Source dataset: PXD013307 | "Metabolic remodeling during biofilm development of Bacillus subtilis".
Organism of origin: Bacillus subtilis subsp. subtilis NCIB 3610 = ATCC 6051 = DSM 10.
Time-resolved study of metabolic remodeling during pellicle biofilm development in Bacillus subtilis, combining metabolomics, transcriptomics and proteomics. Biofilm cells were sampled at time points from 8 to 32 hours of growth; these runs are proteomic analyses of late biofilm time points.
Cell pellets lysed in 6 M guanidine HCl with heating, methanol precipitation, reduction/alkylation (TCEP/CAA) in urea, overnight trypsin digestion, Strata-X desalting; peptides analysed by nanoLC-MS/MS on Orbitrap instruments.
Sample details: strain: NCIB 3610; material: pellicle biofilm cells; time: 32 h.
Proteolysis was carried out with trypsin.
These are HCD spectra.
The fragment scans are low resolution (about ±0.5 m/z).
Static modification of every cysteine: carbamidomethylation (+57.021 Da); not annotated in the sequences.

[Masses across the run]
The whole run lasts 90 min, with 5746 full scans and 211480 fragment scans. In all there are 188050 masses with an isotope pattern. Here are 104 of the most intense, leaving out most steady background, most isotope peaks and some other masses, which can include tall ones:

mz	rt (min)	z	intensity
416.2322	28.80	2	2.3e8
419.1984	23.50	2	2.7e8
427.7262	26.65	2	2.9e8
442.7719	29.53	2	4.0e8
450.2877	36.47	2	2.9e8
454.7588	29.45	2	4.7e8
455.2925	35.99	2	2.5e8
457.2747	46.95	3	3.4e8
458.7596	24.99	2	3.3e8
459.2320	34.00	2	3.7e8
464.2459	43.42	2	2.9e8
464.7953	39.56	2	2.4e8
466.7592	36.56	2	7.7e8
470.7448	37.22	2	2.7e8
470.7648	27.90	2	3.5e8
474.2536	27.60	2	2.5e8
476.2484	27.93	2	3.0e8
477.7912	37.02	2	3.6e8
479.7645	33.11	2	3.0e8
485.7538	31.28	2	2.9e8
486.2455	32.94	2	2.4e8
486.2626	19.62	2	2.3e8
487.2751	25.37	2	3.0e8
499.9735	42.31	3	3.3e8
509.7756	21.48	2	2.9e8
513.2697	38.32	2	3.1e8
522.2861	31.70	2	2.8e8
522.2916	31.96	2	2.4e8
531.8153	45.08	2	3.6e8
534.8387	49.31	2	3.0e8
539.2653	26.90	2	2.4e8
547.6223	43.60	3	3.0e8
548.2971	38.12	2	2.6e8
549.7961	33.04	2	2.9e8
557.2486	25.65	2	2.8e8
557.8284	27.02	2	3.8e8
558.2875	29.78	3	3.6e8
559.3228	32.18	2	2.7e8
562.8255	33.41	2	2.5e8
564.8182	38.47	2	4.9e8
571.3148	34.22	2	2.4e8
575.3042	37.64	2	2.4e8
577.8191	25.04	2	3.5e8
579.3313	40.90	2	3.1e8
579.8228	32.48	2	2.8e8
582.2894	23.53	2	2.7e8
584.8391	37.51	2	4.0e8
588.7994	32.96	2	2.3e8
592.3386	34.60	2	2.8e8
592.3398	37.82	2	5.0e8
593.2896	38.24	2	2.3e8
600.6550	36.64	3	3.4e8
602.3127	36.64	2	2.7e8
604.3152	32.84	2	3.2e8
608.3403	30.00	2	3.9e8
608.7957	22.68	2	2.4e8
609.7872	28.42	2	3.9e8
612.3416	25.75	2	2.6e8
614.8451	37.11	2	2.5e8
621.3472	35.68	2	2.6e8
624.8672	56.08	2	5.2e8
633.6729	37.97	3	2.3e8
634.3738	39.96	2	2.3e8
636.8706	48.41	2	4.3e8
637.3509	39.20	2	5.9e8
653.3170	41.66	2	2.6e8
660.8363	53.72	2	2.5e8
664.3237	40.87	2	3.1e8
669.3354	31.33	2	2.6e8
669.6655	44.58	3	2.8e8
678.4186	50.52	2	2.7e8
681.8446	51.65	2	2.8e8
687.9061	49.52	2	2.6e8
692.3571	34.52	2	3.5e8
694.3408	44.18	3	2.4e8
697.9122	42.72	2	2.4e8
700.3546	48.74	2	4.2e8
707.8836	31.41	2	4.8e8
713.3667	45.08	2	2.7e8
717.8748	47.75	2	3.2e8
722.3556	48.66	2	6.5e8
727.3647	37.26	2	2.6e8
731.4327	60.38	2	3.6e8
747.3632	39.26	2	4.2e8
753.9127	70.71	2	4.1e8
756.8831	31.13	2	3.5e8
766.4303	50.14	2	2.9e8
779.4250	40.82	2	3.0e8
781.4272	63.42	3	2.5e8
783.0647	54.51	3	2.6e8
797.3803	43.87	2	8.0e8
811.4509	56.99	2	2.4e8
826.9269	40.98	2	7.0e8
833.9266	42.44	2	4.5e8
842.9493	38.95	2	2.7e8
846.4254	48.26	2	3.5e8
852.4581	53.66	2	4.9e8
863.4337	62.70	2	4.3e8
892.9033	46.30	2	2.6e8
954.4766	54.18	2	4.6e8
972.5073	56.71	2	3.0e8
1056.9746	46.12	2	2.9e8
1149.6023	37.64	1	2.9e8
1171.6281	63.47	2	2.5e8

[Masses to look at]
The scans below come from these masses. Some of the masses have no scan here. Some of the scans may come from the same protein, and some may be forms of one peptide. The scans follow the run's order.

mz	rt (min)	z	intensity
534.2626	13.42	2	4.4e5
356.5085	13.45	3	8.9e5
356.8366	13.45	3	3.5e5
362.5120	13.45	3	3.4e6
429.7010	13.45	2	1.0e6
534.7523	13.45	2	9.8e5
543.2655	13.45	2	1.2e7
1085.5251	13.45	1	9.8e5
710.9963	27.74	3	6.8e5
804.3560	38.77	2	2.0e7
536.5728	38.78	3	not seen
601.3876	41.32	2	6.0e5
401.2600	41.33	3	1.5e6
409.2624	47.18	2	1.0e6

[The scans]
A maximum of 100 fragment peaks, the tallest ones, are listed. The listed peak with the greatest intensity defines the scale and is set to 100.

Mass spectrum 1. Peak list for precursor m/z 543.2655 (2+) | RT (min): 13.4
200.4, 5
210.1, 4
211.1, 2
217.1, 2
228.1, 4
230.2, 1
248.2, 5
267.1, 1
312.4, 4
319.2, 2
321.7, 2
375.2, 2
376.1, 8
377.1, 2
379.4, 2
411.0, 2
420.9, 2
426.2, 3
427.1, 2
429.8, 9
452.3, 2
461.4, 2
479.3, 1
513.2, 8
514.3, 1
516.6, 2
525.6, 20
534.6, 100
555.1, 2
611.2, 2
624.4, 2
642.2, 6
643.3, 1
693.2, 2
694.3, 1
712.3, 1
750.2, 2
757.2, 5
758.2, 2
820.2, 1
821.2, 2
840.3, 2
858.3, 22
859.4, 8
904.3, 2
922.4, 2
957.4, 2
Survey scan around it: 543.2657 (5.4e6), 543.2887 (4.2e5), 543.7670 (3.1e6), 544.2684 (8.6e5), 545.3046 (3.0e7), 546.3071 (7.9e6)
Annotation:
ion	m/z
b2-H2O	210.1
b2	228.1
y4	376.1
y4 isotope	377.1
y7++	379.4
b4-H2O	426.2
y8++	429.8
y5	513.2
y5 isotope	514.3
y6-H2O	624.4
y6	642.2
y6 isotope	643.3
y7	757.2
y7 isotope	758.2
b8-NH3	821.2
y8-H2O	840.3
y8	858.3
y8 isotope	859.4
Top candidate: QVTDEHGATK [secure]

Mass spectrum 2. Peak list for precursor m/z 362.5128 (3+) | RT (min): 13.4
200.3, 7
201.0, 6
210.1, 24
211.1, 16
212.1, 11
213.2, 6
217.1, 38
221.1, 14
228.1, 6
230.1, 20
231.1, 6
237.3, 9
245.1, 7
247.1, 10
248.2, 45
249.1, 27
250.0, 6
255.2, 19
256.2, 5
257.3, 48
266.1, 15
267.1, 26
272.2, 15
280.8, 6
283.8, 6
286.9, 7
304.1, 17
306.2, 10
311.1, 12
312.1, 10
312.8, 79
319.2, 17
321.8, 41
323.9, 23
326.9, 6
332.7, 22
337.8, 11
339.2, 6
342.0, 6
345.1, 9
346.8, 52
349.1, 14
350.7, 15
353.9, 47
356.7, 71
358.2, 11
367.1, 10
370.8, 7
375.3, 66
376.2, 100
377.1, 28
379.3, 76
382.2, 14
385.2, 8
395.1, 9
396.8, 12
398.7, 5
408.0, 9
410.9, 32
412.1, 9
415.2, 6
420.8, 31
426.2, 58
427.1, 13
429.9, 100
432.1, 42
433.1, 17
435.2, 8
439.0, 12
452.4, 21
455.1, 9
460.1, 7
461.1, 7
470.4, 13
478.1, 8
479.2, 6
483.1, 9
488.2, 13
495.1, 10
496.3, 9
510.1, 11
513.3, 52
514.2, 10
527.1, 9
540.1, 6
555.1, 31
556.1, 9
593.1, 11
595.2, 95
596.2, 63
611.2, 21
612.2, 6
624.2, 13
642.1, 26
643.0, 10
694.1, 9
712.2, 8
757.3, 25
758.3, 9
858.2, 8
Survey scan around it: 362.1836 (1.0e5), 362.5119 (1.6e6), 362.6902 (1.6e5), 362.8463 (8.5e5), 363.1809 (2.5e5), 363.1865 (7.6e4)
The same neutral mass as scan 1, in a different charge state and at about the same time. Recurring here: scan 1's b2, y4, y5, y7, y7++ and y8++.
Annotation:
ion	m/z
b2-H2O	210.1
b2	228.1
y2-H2O	230.1
y2	248.2
y5++	257.3
b3-H2O	311.1
y3	319.2
y6++	321.8
parent-H2O+++	356.7
y4-H2O	358.2
y4	376.2
y4 isotope	377.1
y7++	379.3
b4-H2O	426.2
b4-H2O isotope	427.1
y8++	429.9
b9++ or y9-H2O++	470.4
y5	513.3
y5 isotope	514.2
y7	757.3
y7 isotope	758.3
Top candidate: QVTDEHGATK [secure]

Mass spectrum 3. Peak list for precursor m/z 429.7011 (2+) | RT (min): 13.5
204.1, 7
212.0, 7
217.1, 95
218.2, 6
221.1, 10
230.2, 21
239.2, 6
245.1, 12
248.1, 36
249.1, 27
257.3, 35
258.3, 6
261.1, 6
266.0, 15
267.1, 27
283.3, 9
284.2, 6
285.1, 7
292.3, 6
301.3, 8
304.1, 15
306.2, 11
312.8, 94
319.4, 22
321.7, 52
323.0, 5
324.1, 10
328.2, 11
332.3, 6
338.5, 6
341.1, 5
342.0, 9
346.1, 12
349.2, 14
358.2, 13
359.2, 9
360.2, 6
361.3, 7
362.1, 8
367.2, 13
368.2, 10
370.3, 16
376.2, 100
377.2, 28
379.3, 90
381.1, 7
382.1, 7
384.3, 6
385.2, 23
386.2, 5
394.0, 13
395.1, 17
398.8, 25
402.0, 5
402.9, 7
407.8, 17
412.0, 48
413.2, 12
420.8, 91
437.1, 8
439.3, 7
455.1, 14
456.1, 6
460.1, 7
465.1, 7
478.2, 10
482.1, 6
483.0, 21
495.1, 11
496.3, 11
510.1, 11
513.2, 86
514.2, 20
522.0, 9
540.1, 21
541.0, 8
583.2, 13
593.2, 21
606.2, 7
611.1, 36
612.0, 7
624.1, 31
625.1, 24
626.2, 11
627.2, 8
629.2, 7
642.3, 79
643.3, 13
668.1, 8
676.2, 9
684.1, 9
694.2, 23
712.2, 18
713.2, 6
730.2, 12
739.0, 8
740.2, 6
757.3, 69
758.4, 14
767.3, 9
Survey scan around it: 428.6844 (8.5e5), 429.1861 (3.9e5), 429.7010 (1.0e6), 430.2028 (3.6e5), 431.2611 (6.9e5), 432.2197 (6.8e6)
Against scan 1, this peptide measures about 227.13 Da lighter. The two peak together, so the shorter may have broken off the longer in the ion source. Shared peaks include scan 1's y4, y5, y6, y7 and y7++.
Annotation:
ion	m/z
b2	217.1
y2-H2O	230.2
y2	248.1
y5++	257.3
y6++	321.7
b3-H2O	328.2
b3	346.1
y4-H2O	358.2
y4	376.2
y4 isotope	377.2
y7++	379.3
parent-H2O++	420.8
b4-H2O	465.1
b4	483.0
y5	513.2
y5 isotope	514.2
b5	540.1
b5 isotope	541.0
b6-H2O	593.2
b6	611.1
b6 isotope	612.0
y6	642.3
y6 isotope	643.3
b7-H2O	694.2
b7	712.2
b7 isotope	713.2
y7	757.3
y7 isotope	758.4
Top candidate: TDEHGATK [secure]

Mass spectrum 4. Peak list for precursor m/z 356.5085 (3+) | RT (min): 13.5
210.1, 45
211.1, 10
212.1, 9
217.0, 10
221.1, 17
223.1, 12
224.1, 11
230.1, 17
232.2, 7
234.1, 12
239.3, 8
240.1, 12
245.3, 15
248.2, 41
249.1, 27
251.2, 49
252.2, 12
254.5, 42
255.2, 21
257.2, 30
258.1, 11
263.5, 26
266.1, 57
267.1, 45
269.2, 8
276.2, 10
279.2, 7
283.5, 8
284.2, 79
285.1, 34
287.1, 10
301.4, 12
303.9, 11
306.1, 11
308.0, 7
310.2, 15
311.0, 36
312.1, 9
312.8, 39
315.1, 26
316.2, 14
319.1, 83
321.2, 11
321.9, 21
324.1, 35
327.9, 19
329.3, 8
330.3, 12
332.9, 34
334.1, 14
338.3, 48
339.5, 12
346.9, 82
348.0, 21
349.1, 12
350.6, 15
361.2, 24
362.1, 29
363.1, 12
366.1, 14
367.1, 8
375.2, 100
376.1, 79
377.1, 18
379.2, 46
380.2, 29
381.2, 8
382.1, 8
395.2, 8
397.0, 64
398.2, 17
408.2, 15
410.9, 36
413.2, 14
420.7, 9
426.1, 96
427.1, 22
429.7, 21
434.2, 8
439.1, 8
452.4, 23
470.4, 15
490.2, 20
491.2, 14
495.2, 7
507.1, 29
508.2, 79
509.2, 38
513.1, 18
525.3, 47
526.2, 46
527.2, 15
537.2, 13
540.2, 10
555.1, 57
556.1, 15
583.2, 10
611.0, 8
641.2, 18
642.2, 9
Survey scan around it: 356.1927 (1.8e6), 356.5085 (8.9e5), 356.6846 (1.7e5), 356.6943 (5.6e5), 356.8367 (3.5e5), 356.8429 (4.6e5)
Annotation:
ion	m/z
y2	248.2
y5++	257.2
b5-H2O++	269.2
y3	319.1
b3	329.3
b6++	346.9
b7++	375.2
y4	376.1
y4 isotope	377.1
b8++	410.9
y8++	420.7
b4	426.1
b4 isotope	427.1
y9++	470.4
y5-H2O	495.2
y5	513.1
b5	555.1
b5 isotope	556.1
Top candidate: QVTD(-18.01)EHGATK [outside chance] / QVT(-18.01)DEHGATK [outside chance] / QVTDE(-18.01)HGATK [outside chance]
Too few site-determining ions to place the modification firmly.

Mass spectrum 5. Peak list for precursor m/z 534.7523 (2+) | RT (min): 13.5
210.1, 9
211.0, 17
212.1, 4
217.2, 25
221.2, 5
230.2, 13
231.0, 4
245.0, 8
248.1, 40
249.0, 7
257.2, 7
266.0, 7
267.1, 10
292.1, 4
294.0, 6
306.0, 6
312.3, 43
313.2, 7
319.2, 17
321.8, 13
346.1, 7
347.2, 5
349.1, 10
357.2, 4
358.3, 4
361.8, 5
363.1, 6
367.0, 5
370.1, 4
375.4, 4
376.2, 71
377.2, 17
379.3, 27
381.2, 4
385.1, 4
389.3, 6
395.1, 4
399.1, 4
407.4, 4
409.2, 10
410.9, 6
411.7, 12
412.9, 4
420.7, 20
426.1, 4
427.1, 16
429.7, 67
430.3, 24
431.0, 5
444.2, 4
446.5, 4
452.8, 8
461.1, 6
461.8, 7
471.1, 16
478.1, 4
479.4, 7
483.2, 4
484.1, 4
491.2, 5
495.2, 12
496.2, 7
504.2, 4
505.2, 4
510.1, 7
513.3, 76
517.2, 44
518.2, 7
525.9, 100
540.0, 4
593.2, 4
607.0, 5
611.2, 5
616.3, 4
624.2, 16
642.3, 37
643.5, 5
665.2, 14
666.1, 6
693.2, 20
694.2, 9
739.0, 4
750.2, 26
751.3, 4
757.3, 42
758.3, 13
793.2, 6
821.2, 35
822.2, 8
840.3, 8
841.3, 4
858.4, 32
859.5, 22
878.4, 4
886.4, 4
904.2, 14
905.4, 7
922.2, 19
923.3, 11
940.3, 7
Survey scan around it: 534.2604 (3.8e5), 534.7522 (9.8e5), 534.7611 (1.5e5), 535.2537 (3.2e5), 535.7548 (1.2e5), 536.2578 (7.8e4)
Compared with scan 1, this peptide measures about 17.03 Da lighter. Recurring here: scan 1's y4, y5, y6, y7, y7++, y8 and y8++. Moved by the same mass: that scan's b2 to 211.0.
Annotation:
ion	m/z
b2	211.0
y2-H2O	230.2
y2	248.1
b3	312.3
y3	319.2
y6++	321.8
y4	376.2
y4 isotope	377.2
y7++	379.3
a4	399.1
b4-H2O	409.2
b4	427.1
y8++	429.7
y5-H2O	495.2
y5	513.3
parent-H2O++	525.9
y6	642.3
y6 isotope	643.5
a6	665.2
b6	693.2
b6 isotope	694.2
b7	750.2
b7 isotope	751.3
y7	757.3
y7 isotope	758.3
b8	821.2
b8 isotope	822.2
y8-H2O	840.3
y8	858.4
y8 isotope	859.5
b9	922.2
b9 isotope	923.3
Top candidate: (-17.03)-QVTDEHGATK [secure]

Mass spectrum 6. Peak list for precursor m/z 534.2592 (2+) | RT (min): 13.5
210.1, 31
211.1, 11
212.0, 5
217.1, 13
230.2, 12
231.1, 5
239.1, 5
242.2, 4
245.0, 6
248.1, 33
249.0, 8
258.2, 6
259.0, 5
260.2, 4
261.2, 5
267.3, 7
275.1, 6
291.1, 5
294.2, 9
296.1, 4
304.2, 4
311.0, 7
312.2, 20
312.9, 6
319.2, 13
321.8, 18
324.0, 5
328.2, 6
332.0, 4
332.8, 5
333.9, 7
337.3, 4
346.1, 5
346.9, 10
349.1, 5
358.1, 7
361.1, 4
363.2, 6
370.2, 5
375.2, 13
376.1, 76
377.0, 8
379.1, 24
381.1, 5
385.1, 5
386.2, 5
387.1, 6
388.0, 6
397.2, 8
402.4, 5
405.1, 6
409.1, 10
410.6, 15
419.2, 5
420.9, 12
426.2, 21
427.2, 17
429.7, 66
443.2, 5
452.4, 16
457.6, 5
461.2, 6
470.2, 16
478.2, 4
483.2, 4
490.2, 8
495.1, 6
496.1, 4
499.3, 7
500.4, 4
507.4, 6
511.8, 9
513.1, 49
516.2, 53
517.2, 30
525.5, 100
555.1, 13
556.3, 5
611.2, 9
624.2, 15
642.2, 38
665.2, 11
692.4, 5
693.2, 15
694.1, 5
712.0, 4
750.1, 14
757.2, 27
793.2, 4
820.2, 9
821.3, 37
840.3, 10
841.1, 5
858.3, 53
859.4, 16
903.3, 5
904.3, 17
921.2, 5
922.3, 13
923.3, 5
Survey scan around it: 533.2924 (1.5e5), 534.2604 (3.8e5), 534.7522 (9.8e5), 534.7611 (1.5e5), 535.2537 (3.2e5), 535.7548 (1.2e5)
Annotation: none
Top candidate: none found

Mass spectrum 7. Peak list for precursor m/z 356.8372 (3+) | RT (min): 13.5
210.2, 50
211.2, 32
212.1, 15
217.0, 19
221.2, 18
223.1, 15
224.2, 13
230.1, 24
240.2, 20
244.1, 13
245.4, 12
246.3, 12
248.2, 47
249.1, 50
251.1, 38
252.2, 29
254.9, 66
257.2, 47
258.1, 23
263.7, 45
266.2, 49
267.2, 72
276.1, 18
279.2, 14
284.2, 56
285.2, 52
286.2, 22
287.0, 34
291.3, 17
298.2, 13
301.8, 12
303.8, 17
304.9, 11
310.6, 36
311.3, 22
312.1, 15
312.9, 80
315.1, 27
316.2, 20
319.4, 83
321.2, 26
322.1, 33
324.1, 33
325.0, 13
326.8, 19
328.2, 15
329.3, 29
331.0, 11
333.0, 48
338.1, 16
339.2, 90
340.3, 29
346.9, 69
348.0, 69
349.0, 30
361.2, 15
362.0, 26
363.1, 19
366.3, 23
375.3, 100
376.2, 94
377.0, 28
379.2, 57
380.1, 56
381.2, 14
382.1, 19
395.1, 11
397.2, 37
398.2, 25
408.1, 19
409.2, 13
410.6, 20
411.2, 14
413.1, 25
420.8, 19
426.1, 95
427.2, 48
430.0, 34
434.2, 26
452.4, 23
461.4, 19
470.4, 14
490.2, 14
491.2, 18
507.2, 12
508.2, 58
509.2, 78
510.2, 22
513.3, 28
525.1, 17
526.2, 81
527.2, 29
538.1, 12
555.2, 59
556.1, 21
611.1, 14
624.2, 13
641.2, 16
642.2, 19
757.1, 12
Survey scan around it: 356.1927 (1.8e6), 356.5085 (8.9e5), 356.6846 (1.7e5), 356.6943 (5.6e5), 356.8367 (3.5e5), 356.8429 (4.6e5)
The same neutral mass as scan 5, in a different charge state and at about the same time. Shared peaks include scan 5's y2, y3, y5, y6, y6++, y7++ and y8++.
Annotation:
ion	m/z
y2	248.2
y5++	257.2
a3	284.2
y3	319.4
y6++	322.1
y7++	379.2
b8++	411.2
y8++	430.0
y5	513.3
y6	642.2
Top candidate: (-17.03)-QVTDEHGATK [secure]

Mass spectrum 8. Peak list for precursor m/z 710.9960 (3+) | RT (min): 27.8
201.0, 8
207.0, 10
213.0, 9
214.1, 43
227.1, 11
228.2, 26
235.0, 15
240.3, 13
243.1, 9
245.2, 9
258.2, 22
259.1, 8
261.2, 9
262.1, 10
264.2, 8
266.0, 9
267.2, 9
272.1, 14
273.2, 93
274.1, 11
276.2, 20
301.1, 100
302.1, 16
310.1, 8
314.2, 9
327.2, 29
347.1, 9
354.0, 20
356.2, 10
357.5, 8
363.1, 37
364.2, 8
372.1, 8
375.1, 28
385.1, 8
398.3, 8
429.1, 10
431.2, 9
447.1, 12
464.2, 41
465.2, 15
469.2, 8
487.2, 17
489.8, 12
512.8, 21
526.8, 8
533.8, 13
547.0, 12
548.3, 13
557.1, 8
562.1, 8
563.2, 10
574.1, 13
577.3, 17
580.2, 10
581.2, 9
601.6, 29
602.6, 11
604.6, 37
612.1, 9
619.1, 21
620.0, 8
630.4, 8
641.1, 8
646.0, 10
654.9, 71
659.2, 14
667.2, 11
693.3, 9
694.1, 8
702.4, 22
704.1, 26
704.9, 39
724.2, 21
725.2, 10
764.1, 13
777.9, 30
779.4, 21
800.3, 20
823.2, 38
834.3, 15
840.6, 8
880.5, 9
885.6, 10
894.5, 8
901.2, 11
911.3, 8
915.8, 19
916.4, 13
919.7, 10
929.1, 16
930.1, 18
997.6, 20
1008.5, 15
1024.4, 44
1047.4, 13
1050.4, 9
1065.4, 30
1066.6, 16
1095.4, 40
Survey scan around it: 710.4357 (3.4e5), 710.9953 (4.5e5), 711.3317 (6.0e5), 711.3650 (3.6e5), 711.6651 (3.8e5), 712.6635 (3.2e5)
Annotation:
ion	m/z
a2	273.2
y2	276.2
b2	301.1
b3-H2O	354.0
y3	363.1
y3 isotope	364.2
b3	372.1
y4	464.2
b4-H2O	469.2
b4	487.2
b9++ or y10++	533.8
b5	574.1
y5	577.3
b11++	619.1
b12++	654.9
b14++	777.9
y14++	779.4
b7	800.3
y15++ or y7	823.2
b15++	834.3
y16++	880.5
y8	894.5
b8-H2O	911.3
y17++	915.8
y18++	997.6
y9	1008.5
y10	1065.4
y10 isotope	1066.6
Top candidate: HYADSPEEHGNAVFITSEK [secure]

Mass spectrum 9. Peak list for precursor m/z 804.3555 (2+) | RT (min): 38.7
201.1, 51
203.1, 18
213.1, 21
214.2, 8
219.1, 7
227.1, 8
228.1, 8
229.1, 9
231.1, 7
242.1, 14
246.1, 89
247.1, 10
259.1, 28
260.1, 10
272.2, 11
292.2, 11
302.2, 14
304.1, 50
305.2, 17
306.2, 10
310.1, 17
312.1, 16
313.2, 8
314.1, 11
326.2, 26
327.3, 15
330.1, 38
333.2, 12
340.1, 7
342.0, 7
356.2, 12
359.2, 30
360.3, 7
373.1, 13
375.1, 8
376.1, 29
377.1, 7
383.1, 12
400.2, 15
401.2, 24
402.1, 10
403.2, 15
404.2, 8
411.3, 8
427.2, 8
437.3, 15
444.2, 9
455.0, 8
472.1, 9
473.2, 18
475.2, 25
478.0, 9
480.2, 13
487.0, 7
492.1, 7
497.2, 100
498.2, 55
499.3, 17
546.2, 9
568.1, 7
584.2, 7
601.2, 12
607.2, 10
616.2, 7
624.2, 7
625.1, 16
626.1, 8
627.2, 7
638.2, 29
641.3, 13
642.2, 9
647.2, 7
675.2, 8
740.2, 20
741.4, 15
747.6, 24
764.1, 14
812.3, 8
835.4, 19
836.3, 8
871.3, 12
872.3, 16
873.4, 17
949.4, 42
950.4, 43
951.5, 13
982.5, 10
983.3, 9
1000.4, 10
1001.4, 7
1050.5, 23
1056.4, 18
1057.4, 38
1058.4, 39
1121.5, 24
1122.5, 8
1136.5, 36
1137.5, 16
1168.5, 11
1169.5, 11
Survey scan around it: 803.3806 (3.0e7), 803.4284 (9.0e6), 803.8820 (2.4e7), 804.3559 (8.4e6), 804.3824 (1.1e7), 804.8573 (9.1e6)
Annotation:
ion	m/z
b2	201.1
a3	302.2
y2	310.1
b3-H2O	312.1
b3	330.1
a4	373.1
b4-H2O	383.1
b4	401.2
a5	444.2
b5	472.1
y3	473.2
y4-NH3	584.2
y4	601.2
y6	835.4
y6 isotope	836.3
y7	950.4
y7 isotope	951.5
y8	1136.5
y8 isotope	1137.5
Top candidate: AEEAAWDAYQYYK [secure]

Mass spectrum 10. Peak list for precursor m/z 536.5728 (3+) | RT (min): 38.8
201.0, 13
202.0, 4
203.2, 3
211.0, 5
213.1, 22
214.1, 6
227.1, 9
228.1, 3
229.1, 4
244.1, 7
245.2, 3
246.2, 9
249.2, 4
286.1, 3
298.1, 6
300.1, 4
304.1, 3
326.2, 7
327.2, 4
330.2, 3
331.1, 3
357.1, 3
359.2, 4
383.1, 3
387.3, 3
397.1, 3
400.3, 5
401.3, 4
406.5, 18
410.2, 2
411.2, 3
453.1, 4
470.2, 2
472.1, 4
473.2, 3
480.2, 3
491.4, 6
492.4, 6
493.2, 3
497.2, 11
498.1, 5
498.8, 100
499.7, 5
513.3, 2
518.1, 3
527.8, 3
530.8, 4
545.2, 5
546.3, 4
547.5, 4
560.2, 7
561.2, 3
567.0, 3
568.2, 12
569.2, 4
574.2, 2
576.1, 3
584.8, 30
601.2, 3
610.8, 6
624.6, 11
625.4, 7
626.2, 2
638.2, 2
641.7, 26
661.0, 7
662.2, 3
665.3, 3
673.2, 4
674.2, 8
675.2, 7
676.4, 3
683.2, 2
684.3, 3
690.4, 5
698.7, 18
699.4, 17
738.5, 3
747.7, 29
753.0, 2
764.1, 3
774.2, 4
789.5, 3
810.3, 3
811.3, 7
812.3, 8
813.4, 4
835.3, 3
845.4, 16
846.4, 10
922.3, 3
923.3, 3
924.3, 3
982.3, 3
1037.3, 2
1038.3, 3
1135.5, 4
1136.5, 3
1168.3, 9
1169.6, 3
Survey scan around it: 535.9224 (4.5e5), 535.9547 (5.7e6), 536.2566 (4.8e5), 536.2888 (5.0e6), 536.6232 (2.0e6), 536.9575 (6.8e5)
Same neutral mass as scan 9, in a different charge state and at about the same time. Shared peaks include that scan's b2, b3 and y6.
Annotation:
ion	m/z
b2	201.0
b3	330.2
b10++	568.2
y6	835.3
b10	1135.5
Top candidate: AEEAAWDAYQYYK [probable]

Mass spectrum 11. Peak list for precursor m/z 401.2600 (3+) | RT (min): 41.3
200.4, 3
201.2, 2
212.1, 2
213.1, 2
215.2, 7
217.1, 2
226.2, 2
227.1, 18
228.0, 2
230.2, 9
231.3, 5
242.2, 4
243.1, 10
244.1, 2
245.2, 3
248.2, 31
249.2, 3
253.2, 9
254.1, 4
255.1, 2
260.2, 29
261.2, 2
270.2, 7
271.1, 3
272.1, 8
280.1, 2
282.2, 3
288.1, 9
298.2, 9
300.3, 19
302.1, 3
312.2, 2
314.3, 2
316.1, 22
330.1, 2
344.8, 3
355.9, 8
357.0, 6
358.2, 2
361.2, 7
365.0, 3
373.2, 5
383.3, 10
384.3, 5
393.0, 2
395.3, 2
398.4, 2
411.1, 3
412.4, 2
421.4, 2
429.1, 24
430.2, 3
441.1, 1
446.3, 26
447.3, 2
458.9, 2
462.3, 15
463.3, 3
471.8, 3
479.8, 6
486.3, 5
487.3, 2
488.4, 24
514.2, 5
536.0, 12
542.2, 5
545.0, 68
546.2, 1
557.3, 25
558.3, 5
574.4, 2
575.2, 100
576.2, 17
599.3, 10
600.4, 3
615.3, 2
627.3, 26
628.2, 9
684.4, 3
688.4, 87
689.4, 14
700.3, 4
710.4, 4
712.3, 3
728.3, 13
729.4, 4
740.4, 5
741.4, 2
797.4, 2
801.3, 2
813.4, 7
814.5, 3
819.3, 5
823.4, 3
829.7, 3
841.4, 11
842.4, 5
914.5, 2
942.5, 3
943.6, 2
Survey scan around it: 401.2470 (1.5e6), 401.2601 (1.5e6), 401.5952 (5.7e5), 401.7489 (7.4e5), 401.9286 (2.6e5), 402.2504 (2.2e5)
Annotation:
ion	m/z
b2	227.1
y2-H2O	230.2
y2	248.2
y5++	288.1
y3	361.2
b3	383.3
y4	462.3
y8++	488.4
y9-H2O++	536.0
y9++	545.0
y5	575.2
y5 isotope	576.2
b5	627.3
b5 isotope	628.2
b6	740.4
b6 isotope	741.4
b7	841.4
b7 isotope	842.4
Top candidate: IIRPFLTITK [secure]

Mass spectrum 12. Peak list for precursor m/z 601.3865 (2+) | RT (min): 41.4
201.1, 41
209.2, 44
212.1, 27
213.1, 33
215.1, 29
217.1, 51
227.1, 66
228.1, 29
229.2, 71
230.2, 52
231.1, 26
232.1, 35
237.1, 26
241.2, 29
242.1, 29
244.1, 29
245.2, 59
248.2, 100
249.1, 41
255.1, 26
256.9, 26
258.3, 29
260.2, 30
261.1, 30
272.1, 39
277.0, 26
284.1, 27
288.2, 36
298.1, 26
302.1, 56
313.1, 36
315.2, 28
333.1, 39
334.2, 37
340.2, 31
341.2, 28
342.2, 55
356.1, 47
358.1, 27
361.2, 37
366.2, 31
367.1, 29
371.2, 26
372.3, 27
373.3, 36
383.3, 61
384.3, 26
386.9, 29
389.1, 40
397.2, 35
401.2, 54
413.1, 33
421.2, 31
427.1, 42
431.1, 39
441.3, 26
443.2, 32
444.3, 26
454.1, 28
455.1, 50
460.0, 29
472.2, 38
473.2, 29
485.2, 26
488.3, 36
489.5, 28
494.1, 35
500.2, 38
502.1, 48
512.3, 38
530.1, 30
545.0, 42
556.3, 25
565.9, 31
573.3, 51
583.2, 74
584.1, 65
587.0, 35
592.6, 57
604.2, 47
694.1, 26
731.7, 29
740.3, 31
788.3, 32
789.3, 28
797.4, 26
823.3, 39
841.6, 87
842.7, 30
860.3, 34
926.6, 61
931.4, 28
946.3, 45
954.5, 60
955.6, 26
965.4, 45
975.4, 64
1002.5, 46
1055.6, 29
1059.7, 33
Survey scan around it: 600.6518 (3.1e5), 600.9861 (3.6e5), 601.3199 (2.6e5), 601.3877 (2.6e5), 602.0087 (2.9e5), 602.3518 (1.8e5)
The same neutral mass as scan 11, at another charge and at about the same time. Recurring here: that scan's b2, b3, b7, y2, y3, y5++, y8++ and y9++.
Annotation:
ion	m/z
b2-H2O	209.2
b2	227.1
y2	248.2
y5++	288.2
y3	361.2
b3	383.3
y8++	488.3
y9++	545.0
parent-H2O++	592.6
b7	841.6
b7 isotope	842.7
b8	954.5
b8 isotope	955.6
y8	975.4
b9	1055.6
Top candidate: IIRPFLTITK [secure]

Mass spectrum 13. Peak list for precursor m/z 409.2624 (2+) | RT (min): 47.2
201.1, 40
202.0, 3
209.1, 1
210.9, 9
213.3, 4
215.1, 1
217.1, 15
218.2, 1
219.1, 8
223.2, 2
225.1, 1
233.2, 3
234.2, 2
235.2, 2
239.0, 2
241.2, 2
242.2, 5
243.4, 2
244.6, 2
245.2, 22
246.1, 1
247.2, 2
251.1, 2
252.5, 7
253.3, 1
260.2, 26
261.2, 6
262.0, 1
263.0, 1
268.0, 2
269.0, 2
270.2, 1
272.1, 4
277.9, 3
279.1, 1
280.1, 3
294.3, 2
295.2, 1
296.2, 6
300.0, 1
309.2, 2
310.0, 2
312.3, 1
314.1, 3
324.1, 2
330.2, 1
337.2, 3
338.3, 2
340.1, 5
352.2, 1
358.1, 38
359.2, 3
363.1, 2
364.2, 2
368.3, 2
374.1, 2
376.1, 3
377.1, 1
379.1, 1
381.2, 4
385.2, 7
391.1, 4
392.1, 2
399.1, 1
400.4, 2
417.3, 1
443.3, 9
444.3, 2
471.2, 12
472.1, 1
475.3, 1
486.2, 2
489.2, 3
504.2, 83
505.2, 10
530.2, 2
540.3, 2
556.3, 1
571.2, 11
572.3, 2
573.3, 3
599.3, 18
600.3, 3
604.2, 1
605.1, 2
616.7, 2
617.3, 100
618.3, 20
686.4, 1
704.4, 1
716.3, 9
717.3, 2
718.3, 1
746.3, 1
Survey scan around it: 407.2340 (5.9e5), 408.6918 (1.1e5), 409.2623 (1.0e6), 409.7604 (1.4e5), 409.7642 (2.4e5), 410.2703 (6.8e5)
Annotation:
ion	m/z
b2	201.1
y2	260.2
b3-H2O	296.2
b3	314.1
y4	504.2
y4 isotope	505.2
y5-H2O	599.3
y5	617.3
y5 isotope	618.3
y6	716.3
y6 isotope	717.3
Top candidate: TVLPFLK [probable]

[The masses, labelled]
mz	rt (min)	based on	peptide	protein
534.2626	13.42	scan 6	unknown	-
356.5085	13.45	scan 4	QVTD(-18.01)EHGATK (site uncertain)	cutI
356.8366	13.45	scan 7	(-17.03)-QVTDEHGATK	cutI
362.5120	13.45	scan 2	QVTDEHGATK	cutI
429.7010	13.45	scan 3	TDEHGATK	cutI
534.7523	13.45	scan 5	(-17.03)-QVTDEHGATK	cutI
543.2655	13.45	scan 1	QVTDEHGATK	cutI
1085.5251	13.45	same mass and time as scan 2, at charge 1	QVTDEHGATK	cutI
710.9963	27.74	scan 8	HYADSPEEHGNAVFITSEK	tilS
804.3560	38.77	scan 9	AEEAAWDAYQYYK	cutI
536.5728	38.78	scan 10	AEEAAWDAYQYYK	cutI
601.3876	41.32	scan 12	IIRPFLTITK	tilS
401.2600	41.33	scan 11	IIRPFLTITK	tilS
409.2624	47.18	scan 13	TVLPFLK	tilS

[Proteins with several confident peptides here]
- Scans 1, 2, 3, 4, 5, 7, 9 and 10: 3 peptides of Copper-binding protein CutI (cutI, P94431). These scans cover residues 118-130 and 157-166 of its 204 residues.
- Scans 8, 11, 12 and 13: 3 peptides of tRNA(Ile)-lysidine synthase (tilS, P37563). These scans cover residues 161-170, 203-209 and 361-379 of its 472 residues.